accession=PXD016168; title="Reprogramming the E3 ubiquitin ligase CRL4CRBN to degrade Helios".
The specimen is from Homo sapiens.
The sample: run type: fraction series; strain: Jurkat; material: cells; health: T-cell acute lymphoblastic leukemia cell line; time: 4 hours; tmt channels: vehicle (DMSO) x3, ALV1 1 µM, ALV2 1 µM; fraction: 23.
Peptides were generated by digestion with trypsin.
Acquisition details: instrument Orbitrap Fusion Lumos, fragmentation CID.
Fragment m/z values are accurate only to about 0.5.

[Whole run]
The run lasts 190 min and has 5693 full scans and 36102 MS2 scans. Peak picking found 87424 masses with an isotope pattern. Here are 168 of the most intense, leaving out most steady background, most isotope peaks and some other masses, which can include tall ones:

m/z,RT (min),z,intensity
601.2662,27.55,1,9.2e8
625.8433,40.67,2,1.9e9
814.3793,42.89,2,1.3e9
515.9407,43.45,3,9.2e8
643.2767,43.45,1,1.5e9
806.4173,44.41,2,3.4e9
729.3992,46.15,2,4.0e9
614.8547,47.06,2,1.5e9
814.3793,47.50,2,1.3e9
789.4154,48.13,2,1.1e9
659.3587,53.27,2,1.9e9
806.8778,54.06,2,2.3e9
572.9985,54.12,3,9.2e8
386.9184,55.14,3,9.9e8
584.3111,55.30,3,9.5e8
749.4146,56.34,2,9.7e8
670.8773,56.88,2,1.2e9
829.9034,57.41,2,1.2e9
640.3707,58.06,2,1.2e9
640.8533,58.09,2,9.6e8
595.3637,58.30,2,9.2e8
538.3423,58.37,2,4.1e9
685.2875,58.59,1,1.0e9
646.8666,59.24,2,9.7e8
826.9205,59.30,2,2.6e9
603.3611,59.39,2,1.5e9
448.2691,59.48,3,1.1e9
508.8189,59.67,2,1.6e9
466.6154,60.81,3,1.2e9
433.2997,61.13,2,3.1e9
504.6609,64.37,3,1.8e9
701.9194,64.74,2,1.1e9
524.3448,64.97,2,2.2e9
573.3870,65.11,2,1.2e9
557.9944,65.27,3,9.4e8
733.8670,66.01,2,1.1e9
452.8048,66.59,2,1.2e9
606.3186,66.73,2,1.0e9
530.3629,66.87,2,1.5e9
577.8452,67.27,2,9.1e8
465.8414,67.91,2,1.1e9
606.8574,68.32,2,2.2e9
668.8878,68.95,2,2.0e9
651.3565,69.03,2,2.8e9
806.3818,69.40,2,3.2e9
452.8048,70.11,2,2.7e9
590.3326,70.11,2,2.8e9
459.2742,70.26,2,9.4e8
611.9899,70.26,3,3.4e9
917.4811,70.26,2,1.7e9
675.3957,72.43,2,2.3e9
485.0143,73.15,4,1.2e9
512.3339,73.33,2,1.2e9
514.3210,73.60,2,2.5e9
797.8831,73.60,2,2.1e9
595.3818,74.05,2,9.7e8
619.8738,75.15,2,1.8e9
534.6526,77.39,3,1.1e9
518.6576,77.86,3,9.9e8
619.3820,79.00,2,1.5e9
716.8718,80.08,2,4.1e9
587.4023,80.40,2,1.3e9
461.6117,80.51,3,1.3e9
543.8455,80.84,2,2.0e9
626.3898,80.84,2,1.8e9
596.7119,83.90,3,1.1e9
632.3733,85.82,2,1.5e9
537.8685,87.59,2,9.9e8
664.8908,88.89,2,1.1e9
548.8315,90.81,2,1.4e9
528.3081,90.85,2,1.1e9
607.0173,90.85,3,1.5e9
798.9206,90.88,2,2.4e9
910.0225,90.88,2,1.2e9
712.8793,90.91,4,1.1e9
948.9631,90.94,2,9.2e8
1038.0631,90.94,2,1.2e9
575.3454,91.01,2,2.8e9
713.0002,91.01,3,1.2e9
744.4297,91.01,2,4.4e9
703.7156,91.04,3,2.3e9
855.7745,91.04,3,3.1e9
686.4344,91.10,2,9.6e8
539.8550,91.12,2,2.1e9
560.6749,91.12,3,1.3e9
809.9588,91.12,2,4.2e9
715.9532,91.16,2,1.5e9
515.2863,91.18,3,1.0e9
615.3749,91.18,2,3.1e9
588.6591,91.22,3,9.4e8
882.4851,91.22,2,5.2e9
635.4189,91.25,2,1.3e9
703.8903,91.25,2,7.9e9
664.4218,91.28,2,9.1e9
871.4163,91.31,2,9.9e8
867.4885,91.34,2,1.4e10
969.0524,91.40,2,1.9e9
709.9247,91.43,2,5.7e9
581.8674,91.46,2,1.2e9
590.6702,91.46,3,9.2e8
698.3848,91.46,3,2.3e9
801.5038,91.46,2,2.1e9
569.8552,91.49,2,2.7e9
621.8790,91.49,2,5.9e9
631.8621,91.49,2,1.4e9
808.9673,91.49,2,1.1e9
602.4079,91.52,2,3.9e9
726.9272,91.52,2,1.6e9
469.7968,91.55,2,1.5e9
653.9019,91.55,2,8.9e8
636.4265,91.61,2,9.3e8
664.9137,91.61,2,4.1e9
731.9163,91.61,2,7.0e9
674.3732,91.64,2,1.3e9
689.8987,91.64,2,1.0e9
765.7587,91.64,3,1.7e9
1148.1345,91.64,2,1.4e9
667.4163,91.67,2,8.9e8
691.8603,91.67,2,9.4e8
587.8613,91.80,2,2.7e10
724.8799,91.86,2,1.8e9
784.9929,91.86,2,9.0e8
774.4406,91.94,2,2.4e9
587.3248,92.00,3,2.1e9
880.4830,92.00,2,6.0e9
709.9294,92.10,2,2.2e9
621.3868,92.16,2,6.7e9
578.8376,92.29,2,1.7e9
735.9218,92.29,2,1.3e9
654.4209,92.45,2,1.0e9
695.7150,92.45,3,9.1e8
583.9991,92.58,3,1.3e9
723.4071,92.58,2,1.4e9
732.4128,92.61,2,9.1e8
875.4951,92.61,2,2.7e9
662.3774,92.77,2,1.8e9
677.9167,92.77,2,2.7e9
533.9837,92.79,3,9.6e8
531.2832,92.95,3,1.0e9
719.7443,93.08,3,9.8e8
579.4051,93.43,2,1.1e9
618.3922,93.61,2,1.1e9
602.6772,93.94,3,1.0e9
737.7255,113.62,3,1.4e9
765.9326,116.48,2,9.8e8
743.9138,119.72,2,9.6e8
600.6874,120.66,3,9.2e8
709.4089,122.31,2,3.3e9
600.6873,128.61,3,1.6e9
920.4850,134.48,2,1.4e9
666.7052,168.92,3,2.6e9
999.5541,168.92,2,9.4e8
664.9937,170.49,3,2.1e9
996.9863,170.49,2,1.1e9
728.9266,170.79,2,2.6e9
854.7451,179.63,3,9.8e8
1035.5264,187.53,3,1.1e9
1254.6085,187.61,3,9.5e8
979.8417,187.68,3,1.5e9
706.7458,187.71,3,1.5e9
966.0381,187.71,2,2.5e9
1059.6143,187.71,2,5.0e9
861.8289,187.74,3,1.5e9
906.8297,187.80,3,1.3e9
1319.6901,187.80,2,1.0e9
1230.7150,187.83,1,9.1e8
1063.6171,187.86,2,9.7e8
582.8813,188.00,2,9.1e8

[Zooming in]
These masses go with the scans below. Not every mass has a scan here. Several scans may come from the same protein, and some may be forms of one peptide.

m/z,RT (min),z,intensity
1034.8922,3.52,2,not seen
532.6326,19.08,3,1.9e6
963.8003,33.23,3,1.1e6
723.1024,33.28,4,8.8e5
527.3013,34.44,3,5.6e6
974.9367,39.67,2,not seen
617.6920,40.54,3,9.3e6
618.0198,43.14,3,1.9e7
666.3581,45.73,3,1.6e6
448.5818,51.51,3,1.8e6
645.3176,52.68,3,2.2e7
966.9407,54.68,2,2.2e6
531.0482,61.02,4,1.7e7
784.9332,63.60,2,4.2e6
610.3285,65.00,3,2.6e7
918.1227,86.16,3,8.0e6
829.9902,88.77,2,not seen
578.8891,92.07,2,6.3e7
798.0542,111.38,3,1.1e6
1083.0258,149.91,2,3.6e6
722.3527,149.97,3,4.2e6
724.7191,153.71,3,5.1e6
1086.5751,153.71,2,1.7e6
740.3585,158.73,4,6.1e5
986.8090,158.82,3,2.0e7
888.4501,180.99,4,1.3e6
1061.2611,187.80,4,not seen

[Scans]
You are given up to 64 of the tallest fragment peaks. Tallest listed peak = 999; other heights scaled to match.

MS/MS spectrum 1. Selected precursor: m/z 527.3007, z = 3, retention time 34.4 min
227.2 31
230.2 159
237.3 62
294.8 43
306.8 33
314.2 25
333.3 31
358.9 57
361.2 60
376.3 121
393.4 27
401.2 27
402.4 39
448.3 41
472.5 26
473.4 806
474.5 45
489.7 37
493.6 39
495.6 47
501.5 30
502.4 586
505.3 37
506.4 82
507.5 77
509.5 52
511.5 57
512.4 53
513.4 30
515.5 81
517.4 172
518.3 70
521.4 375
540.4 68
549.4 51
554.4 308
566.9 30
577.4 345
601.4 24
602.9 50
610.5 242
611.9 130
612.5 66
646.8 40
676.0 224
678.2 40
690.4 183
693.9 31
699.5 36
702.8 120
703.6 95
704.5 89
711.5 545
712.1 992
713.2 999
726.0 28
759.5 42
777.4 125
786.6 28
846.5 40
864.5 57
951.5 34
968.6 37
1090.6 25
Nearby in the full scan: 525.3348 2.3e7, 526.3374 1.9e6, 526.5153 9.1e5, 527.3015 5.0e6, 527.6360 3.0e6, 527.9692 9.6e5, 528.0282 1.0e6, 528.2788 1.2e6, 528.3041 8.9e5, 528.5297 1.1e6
Call: [+229.1629]-MSELSSSRPK[+229.1629]
How sure: 99%
Source protein: Helicase-like transcription factor (HLTF, Q14527)
Labelled peaks:
ion	m/z
y2	473.4
y7^2	502.4
parent-H2O^3	521.4
b3	577.4
b8^2	554.4
y9^2	610.5
b4	690.4
b5	777.4
y1	376.3
y3-NH3	612.5
y2^2	237.3
b1	361.2
b6	864.5
a3	549.4
b9^2	602.9
y2 isotope	474.5
b5-H2O	759.5
b2	448.3
b6-H2O	846.5
y5^2	402.4
y4-NH3	699.5
b7	951.5
a1	333.3
y8^2	566.9
y5-NH3	786.6
b8-NH3	1090.6

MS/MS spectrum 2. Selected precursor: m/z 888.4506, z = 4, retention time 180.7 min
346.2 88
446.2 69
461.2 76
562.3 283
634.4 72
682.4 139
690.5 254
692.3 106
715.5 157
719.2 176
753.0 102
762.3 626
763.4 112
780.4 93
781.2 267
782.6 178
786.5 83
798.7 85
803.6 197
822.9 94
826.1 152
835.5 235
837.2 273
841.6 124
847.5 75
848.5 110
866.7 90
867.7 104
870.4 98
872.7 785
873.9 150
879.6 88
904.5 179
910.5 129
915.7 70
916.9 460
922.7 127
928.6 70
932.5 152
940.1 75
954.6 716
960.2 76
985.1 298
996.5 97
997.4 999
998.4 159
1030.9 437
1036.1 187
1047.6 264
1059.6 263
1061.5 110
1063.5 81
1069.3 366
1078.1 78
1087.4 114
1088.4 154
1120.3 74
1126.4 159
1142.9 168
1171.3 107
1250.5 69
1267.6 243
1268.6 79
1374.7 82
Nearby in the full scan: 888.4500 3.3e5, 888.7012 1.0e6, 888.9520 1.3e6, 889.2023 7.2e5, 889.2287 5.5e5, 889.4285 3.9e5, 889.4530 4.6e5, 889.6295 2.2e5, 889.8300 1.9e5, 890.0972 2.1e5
Call: [+229.1629]-RELDALGHELPVLAPQWEGYDELQTDGNR
How sure: 99%
Source protein: BH3-interacting domain death agonist (BID, P55957)
Labelled peaks:
ion	m/z
b24^3	997.4
b14^2	872.7
b23^3	954.6
b18^3	762.3
b22^3	916.9
b25^3	1030.9
b26^3 or b17-H2O^2	1069.3
b16^2	985.1
y5	562.3
b13^2	837.2
y9	1047.6
y6	690.5
y11	1267.6
y7	803.6
y15^2	904.5
b18^2	1142.9
y8	932.5
b19^2	1171.3
y17^2	996.5
y3	346.2
y7-NH3	786.5
b22^2	1374.7
y11 isotope	1268.6
b17^2	1078.1
y4	461.2
y16^2	940.1
y11^2	634.4

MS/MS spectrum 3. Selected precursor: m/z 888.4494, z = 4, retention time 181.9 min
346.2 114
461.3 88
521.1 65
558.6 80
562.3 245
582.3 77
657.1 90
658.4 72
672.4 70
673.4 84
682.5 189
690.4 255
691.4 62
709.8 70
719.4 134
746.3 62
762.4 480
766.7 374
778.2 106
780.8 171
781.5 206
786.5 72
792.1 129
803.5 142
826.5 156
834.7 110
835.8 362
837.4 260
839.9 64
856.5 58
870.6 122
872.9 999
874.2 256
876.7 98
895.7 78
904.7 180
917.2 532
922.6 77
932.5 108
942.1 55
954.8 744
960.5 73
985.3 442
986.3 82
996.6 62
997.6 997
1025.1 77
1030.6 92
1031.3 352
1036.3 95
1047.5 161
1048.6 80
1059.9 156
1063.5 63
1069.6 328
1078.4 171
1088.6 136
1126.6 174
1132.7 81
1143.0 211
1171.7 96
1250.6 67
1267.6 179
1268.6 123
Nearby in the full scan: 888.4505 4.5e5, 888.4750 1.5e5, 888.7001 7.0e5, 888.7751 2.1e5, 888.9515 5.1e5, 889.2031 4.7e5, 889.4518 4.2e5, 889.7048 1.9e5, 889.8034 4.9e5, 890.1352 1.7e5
The same precursor as scan 2. The peaks in common include that scan's y5, y6, y7, y8, y9, y11, y15^2 and y17^2.
Call: [+229.1629]-RELDALGHELPVLAPQWEGYDELQTDGNR
How sure: 99%
Source protein: BH3-interacting domain death agonist (BID, P55957)
Labelled peaks:
ion	m/z
b14^2	872.9
b24^3	997.6
b23^3	954.8
b22^3	917.2
b18^3	762.4
b16^2	985.3
b20^3	835.8
b25^3	1031.3
b13^2	837.4
y6	690.4
y5	562.3
b18^2	1143.0
b10^2	682.5
y15^2	904.7
y11	1267.6
b28^3	1126.6
b17^2	1078.4
b12^2	780.8
y9	1047.5
y7	803.5
b27^3	1088.6
b17^3	719.4
y13^2	792.1
y11 isotope	1268.6
y3	346.2
y8	932.5
y9-NH3	1030.6
y4	461.3
y6-NH3 or b10-H2O^2	673.4
y9 isotope	1048.6
y15-H2O^2	895.7
b14^3	582.3
y6-H2O	672.4
y6 isotope	691.4
y17^2	996.6

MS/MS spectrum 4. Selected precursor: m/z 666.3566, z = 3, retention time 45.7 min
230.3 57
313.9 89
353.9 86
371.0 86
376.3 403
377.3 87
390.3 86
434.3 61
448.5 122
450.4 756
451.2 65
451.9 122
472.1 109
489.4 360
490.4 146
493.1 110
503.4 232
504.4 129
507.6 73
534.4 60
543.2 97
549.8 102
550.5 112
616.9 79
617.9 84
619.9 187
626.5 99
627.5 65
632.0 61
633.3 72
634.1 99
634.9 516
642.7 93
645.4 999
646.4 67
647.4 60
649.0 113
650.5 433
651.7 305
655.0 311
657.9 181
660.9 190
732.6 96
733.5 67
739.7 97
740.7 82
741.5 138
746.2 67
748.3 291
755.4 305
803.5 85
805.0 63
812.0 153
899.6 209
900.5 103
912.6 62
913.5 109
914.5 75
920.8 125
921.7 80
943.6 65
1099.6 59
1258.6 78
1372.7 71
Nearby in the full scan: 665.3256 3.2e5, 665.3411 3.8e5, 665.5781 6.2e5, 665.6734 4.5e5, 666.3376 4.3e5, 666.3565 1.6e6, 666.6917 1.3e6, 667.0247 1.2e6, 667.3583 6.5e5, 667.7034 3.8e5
Call: [+229.1629]-C[+57.0215]LPPSEAASDNHLK[+229.1629]
How sure: 99%
Source protein: Elongin-A (ELOA, Q14241)
Labelled peaks:
ion	m/z
y10^2	650.5
y1	376.3
y2	489.4
y12^2	748.3
b2	503.4
y2 isotope	490.4
b7^2 or y12-H2O^3	493.1
y6^2	472.1
b6	913.5
y3	626.5
y8^2	543.2
y3^2	313.9
y1 isotope	377.3
b1	390.3
y4^2	371.0
b6 isotope	914.5
y7^2	507.6
y10^3	434.3

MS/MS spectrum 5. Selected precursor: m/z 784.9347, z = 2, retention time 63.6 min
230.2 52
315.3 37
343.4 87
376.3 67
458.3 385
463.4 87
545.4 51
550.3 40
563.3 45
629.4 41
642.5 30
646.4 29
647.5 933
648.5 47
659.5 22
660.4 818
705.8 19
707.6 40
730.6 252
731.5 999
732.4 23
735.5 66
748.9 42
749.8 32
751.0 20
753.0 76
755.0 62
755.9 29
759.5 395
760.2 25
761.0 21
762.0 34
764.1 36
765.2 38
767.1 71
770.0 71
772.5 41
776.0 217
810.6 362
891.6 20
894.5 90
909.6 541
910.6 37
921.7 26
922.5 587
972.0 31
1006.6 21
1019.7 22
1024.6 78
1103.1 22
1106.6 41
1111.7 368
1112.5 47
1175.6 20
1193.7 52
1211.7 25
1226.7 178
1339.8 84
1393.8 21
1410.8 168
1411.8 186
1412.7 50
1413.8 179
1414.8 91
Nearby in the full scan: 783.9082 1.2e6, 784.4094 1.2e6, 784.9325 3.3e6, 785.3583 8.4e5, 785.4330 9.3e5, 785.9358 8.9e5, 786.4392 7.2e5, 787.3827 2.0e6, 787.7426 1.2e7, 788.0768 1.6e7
Call: [+229.1629]-LDSDVYPSSK[+229.1629]
How sure: 99%
Source protein: Glutamine and serine-rich protein 1 (QSER1, Q2KHR3)
Labelled peaks:
ion	m/z
a5	731.5
y4	647.5
b4	660.4
b6	922.5
y6	909.6
b5	759.5
b2	458.3
y8	1111.7
y5	810.6
parent-H2O^2	776.0
y9	1226.7
a6	894.5
y2	463.4
b1	343.4
y7	1024.6
y1	376.3
b9	1193.7
b3	545.4
y8 isotope	1112.5
y4 isotope	648.5
y4-H2O	629.4
b8	1106.6
y3	550.3
a1	315.3
y6 isotope	910.6
b4-H2O	642.5
y7-H2O	1006.6
b9-H2O	1175.6
y6-H2O	891.6

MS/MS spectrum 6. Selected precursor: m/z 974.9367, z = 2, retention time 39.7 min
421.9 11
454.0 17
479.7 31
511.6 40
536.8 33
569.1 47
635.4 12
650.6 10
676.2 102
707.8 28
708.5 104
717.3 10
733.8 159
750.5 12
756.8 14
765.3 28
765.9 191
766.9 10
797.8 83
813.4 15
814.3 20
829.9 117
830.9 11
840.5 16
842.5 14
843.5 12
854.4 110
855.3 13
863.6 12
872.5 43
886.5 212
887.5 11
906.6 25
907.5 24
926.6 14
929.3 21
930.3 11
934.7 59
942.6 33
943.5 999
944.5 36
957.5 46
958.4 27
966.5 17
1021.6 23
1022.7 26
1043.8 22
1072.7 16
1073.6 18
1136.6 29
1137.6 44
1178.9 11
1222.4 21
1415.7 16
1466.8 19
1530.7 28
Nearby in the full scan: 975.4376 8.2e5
Call: [+229.1629]-GM[+15.9949]K[+229.1629]DDDYDDQLC[+57.0215]
How sure: 90%
Source protein: Beta-arrestin-2 (ARRB2, P32121)
Labelled peaks:
ion	m/z
b6	1136.6
b9^2	765.3
b8^2	707.8
b4	906.6
b5	1021.6

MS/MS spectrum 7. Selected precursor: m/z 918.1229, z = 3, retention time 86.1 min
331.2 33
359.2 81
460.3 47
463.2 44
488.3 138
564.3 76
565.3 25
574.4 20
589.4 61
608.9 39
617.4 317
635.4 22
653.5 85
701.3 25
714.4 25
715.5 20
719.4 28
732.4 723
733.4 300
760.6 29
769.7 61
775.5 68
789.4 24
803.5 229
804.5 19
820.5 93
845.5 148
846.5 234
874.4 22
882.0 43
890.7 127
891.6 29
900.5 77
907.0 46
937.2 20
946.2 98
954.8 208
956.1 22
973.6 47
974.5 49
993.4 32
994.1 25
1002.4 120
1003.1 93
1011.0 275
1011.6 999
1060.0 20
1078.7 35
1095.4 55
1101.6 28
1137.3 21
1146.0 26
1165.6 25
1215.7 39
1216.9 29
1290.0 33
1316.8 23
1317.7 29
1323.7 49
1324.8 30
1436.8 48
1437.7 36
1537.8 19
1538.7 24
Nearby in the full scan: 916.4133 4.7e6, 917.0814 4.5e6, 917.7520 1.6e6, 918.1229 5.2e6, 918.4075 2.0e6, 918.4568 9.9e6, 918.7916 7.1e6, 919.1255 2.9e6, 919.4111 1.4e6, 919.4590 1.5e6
Call: [+229.1629]-FSNGPASSTSSALTNQQLPATC[+57.0215]GAR
How sure: 99%
Source protein: Protein CBFA2T2 (CBFA2T2, O43439)
Labelled peaks:
ion	m/z
y7 or b5	732.4
b4-H2O or y6-H2O	617.4
y20^2 or b18^2	1011.0
b6	803.5
b17^2	954.8
y8	845.5
b16^2	890.7
b12-H2O^2	653.5
y5	564.3
a6	775.5
b12	1323.7
b13	1436.8
y9	973.6
y4	463.2
y11	1215.7
b13 isotope	1437.7
b9	1078.7
b12 isotope	1324.8
y11 isotope	1216.9
b14-H2O^2	760.6
y10	1101.6
y5 isotope	565.3
b10	1165.6
y12	1316.8
b14	1537.8
b6 isotope	804.5

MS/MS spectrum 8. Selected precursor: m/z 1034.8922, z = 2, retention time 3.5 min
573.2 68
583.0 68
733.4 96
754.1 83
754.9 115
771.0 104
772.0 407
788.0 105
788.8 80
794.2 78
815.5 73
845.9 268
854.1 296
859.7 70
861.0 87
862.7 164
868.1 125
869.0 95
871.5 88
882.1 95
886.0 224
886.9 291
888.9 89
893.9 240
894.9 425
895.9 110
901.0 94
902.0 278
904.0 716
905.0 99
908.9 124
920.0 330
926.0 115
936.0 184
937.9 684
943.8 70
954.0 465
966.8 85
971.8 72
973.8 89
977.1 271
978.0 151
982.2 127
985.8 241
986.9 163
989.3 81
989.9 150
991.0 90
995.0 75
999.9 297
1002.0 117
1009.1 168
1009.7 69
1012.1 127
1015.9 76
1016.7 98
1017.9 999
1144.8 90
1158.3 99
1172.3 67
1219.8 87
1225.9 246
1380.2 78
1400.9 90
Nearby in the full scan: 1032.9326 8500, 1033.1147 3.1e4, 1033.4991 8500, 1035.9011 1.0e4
Call: unidentified

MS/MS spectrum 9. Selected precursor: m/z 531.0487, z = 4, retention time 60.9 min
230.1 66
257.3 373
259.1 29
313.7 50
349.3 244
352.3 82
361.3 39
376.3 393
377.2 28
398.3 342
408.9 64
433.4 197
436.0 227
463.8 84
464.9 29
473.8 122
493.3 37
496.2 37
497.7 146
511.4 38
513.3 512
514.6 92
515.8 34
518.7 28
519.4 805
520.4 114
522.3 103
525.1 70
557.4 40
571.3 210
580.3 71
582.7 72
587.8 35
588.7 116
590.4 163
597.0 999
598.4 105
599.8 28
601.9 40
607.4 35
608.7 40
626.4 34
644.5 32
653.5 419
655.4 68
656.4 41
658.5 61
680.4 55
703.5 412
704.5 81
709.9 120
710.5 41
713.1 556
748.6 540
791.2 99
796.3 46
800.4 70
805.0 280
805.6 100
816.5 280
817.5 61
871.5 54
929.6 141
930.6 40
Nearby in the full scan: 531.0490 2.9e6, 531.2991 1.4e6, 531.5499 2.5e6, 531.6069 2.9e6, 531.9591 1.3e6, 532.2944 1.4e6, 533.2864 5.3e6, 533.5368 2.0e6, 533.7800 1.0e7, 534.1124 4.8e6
Call: [+229.1629]-SSDALLLHENDAIHK[+229.1629]
How sure: 99%
Source protein: Tubulin delta chain (TUBD1, Q9UJT1)
Labelled peaks:
ion	m/z
y8^2	597.0
b3	519.4
b11^2	713.1
b12^2	748.6
y2	513.3
y9^2	653.5
b5	703.5
y1	376.3
y2^2	257.3
y8^3	398.3
b13^2	805.0
b6	816.5
y4^2	349.3
y9^3	436.0
b4	590.4
b7	929.6
y10^3	473.8
y10^2	709.9
b3 isotope	520.4
b9^2	598.4
y6^2	463.8
b5 isotope	704.5
b10^2	655.4
b6 isotope	817.5
b7 isotope	930.6
y3	626.4
y1 isotope	377.2

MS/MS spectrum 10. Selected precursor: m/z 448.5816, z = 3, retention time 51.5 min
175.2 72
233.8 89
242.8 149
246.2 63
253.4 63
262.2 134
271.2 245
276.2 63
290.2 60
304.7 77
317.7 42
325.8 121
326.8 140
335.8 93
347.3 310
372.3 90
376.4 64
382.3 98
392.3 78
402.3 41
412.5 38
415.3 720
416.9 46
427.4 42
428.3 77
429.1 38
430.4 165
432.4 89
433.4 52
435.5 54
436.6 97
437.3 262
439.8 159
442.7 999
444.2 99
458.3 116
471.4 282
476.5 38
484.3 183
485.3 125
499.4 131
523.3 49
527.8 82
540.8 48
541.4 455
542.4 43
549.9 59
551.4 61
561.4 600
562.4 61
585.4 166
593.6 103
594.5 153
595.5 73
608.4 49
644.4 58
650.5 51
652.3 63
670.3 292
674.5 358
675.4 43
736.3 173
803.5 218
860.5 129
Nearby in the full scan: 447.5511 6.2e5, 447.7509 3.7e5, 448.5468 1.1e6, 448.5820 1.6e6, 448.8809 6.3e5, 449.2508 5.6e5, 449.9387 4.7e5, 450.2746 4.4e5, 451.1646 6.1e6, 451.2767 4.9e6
Call: [+229.1629]-LSMLEGHTAR
How sure: 99%
Source protein: Fizzy-related protein homolog (FZR1, Q9UM11)
Labelled peaks:
ion	m/z
parent-H2O^3	442.7
b3	561.4
y5	541.4
b4	674.5
y3	347.3
y6	670.3
y5^2	271.2
b5	803.5
y4	484.3
b9^2	585.4
b2	430.4
y4^2	242.8
y6-H2O^2	326.8
y7^3 or y5-H2O^2	262.2
b7^2	499.4
b6	860.5
y6^2	335.8
y7^2	392.3
y1	175.2
y2	246.2
b3 isotope	562.4
b8^2	549.9
y5-H2O	523.3
b4 isotope	675.4
y5 isotope	542.4

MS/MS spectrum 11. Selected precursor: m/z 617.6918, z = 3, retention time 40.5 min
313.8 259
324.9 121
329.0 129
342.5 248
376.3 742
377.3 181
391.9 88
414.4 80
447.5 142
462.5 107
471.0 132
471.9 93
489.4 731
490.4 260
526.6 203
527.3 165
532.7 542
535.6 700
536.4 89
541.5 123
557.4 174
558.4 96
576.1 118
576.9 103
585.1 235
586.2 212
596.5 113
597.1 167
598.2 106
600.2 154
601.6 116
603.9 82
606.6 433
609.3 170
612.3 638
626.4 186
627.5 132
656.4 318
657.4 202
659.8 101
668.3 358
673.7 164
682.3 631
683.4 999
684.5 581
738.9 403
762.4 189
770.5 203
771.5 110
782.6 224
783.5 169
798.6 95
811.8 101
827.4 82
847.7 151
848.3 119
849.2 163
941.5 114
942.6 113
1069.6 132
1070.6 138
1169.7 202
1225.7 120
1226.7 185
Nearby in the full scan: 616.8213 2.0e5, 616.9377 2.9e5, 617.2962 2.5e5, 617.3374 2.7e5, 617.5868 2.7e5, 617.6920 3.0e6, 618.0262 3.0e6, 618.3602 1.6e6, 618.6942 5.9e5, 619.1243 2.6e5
Call: [+229.1629]-VNNVNGNQVGHLK[+229.1629]
How sure: 99%
Source protein: Helicase-like transcription factor (HLTF, Q14527)
Labelled peaks:
ion	m/z
y4	683.4
y1	376.3
y2	489.4
b8^2	535.6
b11^2	682.3
y4 isotope	684.5
b12^2	738.9
b4	656.4
y2 isotope	490.4
y3^2	313.8
y4^2 or y7^3	342.5
b9^2	585.1
y5	782.6
b5	770.5
y3	626.4
y1 isotope	377.3
b3	557.4
b8	1069.6
y8^2	541.5
b10	1225.7
b9-H2O^2	576.1
b7	941.5
b5 isotope	771.5
b7-H2O^2	462.5
y5^2	391.9
b6	827.4
b6^2	414.4

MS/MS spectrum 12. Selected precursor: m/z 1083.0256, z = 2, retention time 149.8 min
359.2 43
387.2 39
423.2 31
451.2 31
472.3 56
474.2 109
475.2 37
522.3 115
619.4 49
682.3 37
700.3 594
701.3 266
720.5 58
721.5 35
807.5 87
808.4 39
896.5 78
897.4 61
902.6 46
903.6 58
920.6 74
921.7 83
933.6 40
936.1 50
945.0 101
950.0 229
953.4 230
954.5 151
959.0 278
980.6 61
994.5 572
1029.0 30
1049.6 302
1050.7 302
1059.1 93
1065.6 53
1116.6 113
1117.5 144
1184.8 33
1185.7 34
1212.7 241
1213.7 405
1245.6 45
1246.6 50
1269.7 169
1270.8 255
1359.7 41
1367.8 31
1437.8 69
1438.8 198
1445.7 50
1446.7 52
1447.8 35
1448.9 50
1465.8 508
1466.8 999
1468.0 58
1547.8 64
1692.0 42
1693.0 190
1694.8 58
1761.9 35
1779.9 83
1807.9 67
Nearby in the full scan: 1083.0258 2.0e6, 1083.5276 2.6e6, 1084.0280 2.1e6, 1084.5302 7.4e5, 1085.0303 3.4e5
Call: [+229.1629]-EIFTSLEYGPVPESHAC[+57.0215]
How sure: 99%
Source protein: Aldehyde dehydrogenase family 16 member A1 (ALDH16A1, Q8IZ83)
Labelled peaks:
ion	m/z
y6	700.3
b11	1465.8
b7	1049.6
y6 isotope	701.3
b8	1212.7
y9	953.4
b9	1269.7
y9 isotope	954.5
y10	1116.6
y4	474.2
b5	807.5
y8	896.5
b6	920.6
a11	1437.8
b6-NH3	903.6
b4	720.5
b2	472.3
y13 isotope	1446.7
y13	1445.7
b3	619.4
b6-H2O	902.6
y11	1245.6
b1	359.2
b13	1692.0
b5 isotope	808.4
y3	387.2
y4 isotope	475.2
y6-H2O	682.3
b14-NH3	1761.9
b4 isotope	721.5
a8	1184.8

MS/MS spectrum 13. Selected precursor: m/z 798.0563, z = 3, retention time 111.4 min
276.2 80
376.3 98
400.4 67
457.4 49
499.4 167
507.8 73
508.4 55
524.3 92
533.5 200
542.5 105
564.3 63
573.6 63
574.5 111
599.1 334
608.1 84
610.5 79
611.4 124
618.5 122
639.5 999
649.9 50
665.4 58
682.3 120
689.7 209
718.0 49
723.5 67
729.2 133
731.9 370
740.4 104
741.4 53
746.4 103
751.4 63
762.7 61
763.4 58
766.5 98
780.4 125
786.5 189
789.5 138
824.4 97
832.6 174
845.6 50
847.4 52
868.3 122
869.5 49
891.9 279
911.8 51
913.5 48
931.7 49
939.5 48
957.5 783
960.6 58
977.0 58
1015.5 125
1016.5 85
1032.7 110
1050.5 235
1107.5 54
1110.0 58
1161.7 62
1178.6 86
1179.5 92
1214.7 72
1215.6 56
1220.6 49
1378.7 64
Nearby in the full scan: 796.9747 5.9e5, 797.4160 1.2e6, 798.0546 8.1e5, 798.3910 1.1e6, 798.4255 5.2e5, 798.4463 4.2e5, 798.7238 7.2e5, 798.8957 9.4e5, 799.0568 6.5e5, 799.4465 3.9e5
Call: [+229.1629]-GPGAAC[+57.0215]GLTSLYFQESTM[+15.9949]TR
How sure: 90%
Source protein: tRNA (uracil-5-)-methyltransferase homolog B (TRMT2B, Q96GJ1)
Labelled peaks:
ion	m/z
b11-H2O^2	599.1
b15^2	891.9
b12^2 or y11^2	689.7
y8	1015.5
y5	611.4
y7	868.3
b10-H2O^2	542.5
y6	740.4
y4	524.3
y9	1178.6
y8 isotope	1016.5
b11^2	608.1
y2	276.2
b11	1214.7
y11	1378.7
b11 isotope	1215.6
y6 isotope	741.4
y7 isotope	869.5
b8	913.5

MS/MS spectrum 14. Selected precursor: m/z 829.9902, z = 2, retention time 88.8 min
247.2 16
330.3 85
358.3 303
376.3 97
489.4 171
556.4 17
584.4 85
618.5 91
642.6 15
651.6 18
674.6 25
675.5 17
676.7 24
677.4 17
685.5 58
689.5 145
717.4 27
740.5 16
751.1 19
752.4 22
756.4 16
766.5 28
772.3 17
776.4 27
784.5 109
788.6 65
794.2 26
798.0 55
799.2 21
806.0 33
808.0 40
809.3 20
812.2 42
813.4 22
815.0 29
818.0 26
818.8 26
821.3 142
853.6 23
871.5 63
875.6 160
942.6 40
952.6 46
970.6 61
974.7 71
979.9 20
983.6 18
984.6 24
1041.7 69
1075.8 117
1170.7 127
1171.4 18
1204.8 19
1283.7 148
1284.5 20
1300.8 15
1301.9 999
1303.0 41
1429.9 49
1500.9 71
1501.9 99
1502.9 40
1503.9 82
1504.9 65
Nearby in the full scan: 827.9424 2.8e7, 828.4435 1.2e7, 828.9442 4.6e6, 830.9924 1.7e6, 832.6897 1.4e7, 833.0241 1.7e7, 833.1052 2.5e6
Call: [+229.1629]-QPETVSVAELK[+229.1629]
How sure: 99%
Source protein: Mdm2-binding protein (MTBP, Q96DY7)
Labelled peaks:
ion	m/z
y10	1301.9
b1	358.3
y2	489.4
y6	875.6
b10	1283.7
y4	689.5
parent-H2O^2	821.3
b9	1170.7
y8	1075.8
b5	784.5
y1	376.3
y3	618.5
b3	584.4
a1	330.3
y7	974.7
b8	1041.7
y5	788.6
b6	871.5
b7	970.6
b4	685.5
b7-H2O	952.6
y10 isotope	1303.0
a7	942.6
b5-H2O	766.5
b6-H2O	853.6
a3	556.4

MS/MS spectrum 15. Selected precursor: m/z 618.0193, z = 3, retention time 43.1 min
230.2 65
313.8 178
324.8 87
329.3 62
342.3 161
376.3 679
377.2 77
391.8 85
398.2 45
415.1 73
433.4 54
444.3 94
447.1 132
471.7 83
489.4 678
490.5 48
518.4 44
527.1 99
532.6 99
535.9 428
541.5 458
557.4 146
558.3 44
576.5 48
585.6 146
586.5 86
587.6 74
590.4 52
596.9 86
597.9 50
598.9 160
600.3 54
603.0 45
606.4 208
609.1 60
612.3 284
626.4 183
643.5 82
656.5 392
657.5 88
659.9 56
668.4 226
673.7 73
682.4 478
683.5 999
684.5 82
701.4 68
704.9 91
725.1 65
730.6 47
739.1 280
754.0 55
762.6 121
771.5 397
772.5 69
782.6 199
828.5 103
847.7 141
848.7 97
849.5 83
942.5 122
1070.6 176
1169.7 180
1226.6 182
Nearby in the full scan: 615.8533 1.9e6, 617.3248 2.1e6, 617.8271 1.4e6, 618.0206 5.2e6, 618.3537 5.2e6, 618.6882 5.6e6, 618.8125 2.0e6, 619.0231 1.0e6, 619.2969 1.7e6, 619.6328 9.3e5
Against scan 11, the neutral mass is about 0.98 Da heavier. The peaks in common include scan 11's y1, y2, y3, y3^2, y4, y5, y5^2 and y8^2.
Call: [+229.1629]-VNNVN[+0.9840]GNQVGHLK[+229.1629]
How sure: 85%
Next best: [+229.1629]-VN[+0.9840]NVNGNQVGHLK[+229.1629] 10%
Source protein: Helicase-like transcription factor (HLTF, Q14527)
Labelled peaks, taking the likeliest candidate:
ion	m/z
y4	683.5
y1	376.3
y2	489.4
b11^2	682.4
y8^2	541.5
b8^2	535.9
b5	771.5
b4	656.5
parent-H2O^3	612.3
b12^2	739.1
y5	782.6
y3	626.4
b10	1226.6
b9	1169.7
y3^2	313.8
b8	1070.6
y4^2 or y7^3	342.3
y9^2	598.9
b9^2	585.6
b3	557.4
b7	942.5
y12^2	762.6
b6	828.5
b4 isotope	657.5
y5^2	391.8
b7^2	471.7
y4 isotope	684.5
y1 isotope	377.2
b6^2	415.1
b5 isotope	772.5
b1	329.3
b9-H2O^2	576.5
y2 isotope	490.5
b3 isotope	558.3

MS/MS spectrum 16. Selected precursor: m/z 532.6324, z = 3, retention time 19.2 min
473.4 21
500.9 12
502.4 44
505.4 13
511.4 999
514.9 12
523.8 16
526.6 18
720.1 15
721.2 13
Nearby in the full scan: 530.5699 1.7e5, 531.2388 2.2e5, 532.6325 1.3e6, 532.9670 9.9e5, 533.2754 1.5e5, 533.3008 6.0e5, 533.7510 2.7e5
Call: [+229.1629]-M[+15.9949]SELSSSRPK[+229.1629]
How sure: 60%
Next best: anything else 40%
Source protein: Helicase-like transcription factor (HLTF, Q14527), if the peptide is right
Labelled peaks:
ion	m/z
y7^2	502.4
y2	473.4

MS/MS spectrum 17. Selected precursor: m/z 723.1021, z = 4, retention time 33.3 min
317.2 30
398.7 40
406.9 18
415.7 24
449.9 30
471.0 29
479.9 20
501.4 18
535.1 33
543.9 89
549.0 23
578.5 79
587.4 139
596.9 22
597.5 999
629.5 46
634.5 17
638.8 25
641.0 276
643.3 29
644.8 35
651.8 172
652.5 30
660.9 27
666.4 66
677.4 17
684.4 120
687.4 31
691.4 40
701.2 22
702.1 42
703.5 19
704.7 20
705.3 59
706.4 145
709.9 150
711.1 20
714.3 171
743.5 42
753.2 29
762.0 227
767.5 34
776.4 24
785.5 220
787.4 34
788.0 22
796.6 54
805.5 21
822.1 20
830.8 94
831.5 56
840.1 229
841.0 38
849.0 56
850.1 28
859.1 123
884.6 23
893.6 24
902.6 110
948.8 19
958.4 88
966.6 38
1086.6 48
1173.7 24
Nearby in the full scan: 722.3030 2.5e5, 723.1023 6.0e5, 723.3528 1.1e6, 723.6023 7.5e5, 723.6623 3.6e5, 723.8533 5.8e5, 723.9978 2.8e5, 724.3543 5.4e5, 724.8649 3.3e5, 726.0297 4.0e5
Call: [+229.1629]-SPSQNSQQSFDSSSPPTPQC[+57.0215]HK[+229.1629]
How sure: 99%
Source protein: Breakpoint cluster region protein (BCR, P11274)
Labelled peaks:
ion	m/z
y8^2	597.5
y9^2	641.0
b14-H2O^2	840.1
b12^2	762.0
y12^2	785.5
b9^2	587.4
y13^2	859.1
y10^2	684.4
y14^2	902.6
b8^2	543.9
b7	958.4
b14^2	849.0
b8	1086.6
b4	629.5
b5	743.5
y15^2	966.6
b1	317.2
b9	1173.7
b13^2	805.5
b3	501.4

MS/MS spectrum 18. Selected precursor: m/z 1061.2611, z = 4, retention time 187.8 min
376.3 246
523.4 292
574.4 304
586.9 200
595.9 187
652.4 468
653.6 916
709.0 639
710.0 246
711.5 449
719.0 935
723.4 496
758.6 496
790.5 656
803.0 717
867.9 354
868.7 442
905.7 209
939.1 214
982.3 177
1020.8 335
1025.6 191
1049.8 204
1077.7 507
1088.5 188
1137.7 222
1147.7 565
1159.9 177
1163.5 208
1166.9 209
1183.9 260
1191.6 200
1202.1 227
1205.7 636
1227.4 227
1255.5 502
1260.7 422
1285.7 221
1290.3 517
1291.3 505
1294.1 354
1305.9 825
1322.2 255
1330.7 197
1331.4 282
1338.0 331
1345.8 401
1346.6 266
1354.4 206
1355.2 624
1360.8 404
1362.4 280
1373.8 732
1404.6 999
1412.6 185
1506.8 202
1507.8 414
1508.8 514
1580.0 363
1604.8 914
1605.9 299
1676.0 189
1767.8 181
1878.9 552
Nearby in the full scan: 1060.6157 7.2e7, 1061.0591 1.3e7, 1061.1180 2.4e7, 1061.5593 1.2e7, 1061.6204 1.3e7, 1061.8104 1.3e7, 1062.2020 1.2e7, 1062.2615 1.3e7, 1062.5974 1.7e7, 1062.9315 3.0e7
Call: no confident match

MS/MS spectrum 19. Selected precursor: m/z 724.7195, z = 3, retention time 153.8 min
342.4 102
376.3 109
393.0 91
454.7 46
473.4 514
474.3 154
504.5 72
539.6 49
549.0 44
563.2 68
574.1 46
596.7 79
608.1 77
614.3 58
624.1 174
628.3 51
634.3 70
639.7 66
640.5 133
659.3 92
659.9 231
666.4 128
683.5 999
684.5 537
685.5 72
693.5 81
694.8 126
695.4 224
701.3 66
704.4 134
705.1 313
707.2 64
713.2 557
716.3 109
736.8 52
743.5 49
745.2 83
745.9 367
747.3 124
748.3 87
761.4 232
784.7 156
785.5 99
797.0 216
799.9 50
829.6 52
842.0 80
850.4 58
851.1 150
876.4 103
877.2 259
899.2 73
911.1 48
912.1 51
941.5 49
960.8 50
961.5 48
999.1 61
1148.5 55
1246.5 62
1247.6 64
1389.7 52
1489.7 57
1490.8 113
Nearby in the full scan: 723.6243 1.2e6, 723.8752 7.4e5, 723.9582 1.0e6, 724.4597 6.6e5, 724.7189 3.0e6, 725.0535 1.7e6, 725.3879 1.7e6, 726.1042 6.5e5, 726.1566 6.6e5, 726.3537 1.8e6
Call: GTDEC[+57.0215]AIESIAVAATPIPK[+229.1629]
How sure: 99%
Source protein: Dipeptidyl peptidase 1 (CTSC, P53634)
Labelled peaks:
ion	m/z
y4	683.5
y12^2	713.2
y4 isotope	684.5
y2	473.4
y14-NH3^2 or y14-H2O^2	797.0
b12^2	624.1
y5 or b16-H2O^2	784.7
y2 isotope	474.3
y12-H2O^2	704.4
y4-NH3	666.4
b14^2	694.8
b7	747.3
y1	376.3
b8	876.4
y4^2	342.4
b13^2	659.3
y5^2	393.0
b15^2	745.2
b6	634.3
b5	563.2
b12	1246.5
b17^2	850.4
b15	1489.7
y9^2	549.0

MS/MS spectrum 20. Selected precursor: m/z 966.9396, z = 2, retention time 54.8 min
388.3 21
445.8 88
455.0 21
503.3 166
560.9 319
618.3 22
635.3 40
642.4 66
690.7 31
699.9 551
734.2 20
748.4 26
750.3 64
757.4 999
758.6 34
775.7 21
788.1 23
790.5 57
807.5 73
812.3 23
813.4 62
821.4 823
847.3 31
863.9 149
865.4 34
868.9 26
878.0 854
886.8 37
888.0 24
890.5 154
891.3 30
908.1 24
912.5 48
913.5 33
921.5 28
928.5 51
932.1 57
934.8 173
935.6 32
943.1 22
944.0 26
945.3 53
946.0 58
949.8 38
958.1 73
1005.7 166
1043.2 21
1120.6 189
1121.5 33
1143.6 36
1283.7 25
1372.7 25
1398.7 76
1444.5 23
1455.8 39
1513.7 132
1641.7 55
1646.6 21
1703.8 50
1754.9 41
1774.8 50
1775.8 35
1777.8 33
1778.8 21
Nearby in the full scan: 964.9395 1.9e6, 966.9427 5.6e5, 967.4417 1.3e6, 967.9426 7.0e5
Compared with scan 6, this peptide measures about 15.99 Da lighter. Moved by the same mass, divided by the ion's charge: scan 6's b4 to 890.5, b5 to 1005.7, b6 to 1120.6, b8^2 to 699.9.
Call: [+229.1629]-GMK[+229.1629]DDDYDDQLC[+57.0215]
How sure: 99%
Source protein: Beta-arrestin-2 (ARRB2, P32121)
Labelled peaks:
ion	m/z
b3-H2O or b9^2	757.4
b11^2	878.0
b10^2	821.4
b8^2	699.9
b6^2	560.9
b6	1120.6
b5	1005.7
b4	890.5
b9	1513.7
b8	1398.7
parent-H2O^2	958.1
y6	813.4
b10	1641.7
y7	928.5
b11	1754.9
b6 isotope	1121.5
b7	1283.7
y11	1646.6
b3	775.7

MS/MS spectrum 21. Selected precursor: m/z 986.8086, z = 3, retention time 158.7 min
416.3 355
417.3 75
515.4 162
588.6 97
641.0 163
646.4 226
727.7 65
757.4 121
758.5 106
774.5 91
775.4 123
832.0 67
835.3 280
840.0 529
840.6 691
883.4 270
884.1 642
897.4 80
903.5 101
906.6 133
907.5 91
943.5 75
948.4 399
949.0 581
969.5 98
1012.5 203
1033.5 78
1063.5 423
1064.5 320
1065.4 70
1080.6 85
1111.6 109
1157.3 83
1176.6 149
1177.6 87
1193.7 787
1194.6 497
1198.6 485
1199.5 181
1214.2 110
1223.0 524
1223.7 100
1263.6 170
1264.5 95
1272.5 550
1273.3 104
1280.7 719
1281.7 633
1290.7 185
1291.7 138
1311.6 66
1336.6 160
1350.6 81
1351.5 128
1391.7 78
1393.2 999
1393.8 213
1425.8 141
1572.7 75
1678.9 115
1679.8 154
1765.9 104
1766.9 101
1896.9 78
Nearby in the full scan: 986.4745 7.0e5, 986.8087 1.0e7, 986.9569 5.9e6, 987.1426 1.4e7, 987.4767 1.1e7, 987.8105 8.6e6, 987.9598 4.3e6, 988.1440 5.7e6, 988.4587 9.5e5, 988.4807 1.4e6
Call: [+229.1629]-WTC[+57.0215]TQSSISPQYNIC[+57.0215]EQMVQIR
How sure: 99%
Source protein: Cytoplasmic FMR1-interacting protein 2 (CYFIP2, Q96F07)
Labelled peaks:
ion	m/z
b8	1193.7
b9	1280.7
b9 isotope	1281.7
y21^2 or b19^2	1272.5
y13^2	840.0
b18^2	1223.0
b8 isotope	1194.6
y8	1063.5
b14^2	948.4
y3 or b1	416.3
y8 isotope	1064.5
b12^2	835.3
y14^2	883.4
y5	646.4
y10	1290.7
b9^2	641.0
y4	515.4
y9	1176.6
y10 isotope	1291.7
b5	906.6
y6-NH3	757.4
y13	1678.9
y14	1765.9
y7	903.5
y14 isotope	1766.9
y6	774.5
b5 isotope	907.5
y9 isotope	1177.6
b7	1080.6
b17^2	1157.3
y11^2	727.7

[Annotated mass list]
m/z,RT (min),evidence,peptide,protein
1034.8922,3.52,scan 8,unknown,-
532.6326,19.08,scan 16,[+229.1629]-M[+15.9949]SELSSSRPK[+229.1629] (uncertain),"HLTF, if the peptide is right"
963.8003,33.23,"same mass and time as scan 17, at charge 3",[+229.1629]-SPSQNSQQSFDSSSPPTPQC[+57.0215]HK[+229.1629],BCR
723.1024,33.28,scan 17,[+229.1629]-SPSQNSQQSFDSSSPPTPQC[+57.0215]HK[+229.1629],BCR
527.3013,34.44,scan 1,[+229.1629]-MSELSSSRPK[+229.1629],HLTF
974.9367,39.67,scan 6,[+229.1629]-GM[+15.9949]K[+229.1629]DDDYDDQLC[+57.0215],ARRB2
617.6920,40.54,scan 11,[+229.1629]-VNNVNGNQVGHLK[+229.1629],HLTF
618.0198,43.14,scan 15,[+229.1629]-VNNVN[+0.9840]GNQVGHLK[+229.1629] (site uncertain),HLTF
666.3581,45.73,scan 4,[+229.1629]-C[+57.0215]LPPSEAASDNHLK[+229.1629],ELOA
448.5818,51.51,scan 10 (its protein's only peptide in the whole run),[+229.1629]-LSMLEGHTAR,FZR1 (rests on one peptide)
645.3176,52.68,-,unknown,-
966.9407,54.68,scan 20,[+229.1629]-GMK[+229.1629]DDDYDDQLC[+57.0215],ARRB2
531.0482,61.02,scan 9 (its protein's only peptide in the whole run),[+229.1629]-SSDALLLHENDAIHK[+229.1629],TUBD1 (rests on one peptide)
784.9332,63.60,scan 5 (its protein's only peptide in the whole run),[+229.1629]-LDSDVYPSSK[+229.1629],QSER1 (rests on one peptide)
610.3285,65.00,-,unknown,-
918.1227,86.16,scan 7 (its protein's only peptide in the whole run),[+229.1629]-FSNGPASSTSSALTNQQLPATC[+57.0215]GAR,CBFA2T2 (rests on one peptide)
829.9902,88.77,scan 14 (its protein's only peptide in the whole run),[+229.1629]-QPETVSVAELK[+229.1629],MTBP (rests on one peptide)
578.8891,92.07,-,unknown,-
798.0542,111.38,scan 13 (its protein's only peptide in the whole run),[+229.1629]-GPGAAC[+57.0215]GLTSLYFQESTM[+15.9949]TR,TRMT2B (rests on one peptide)
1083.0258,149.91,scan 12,[+229.1629]-EIFTSLEYGPVPESHAC[+57.0215],ALDH16A1
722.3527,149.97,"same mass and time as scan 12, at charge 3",[+229.1629]-EIFTSLEYGPVPESHAC[+57.0215],ALDH16A1
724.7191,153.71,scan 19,GTDEC[+57.0215]AIESIAVAATPIPK[+229.1629],CTSC
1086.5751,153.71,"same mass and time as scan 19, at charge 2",GTDEC[+57.0215]AIESIAVAATPIPK[+229.1629],CTSC
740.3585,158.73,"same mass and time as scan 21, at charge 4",[+229.1629]-WTC[+57.0215]TQSSISPQYNIC[+57.0215]EQMVQIR,CYFIP2
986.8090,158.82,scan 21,[+229.1629]-WTC[+57.0215]TQSSISPQYNIC[+57.0215]EQMVQIR,CYFIP2
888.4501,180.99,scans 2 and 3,[+229.1629]-RELDALGHELPVLAPQWEGYDELQTDGNR,BID
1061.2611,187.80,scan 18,unknown,-

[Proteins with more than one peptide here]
- Scans 1, 11 and 15: 2 peptides of Helicase-like transcription factor (HLTF, Q14527). These scans cover residues 100-112 and 377-386 of its 1009 residues. Scan 16 may belong here too.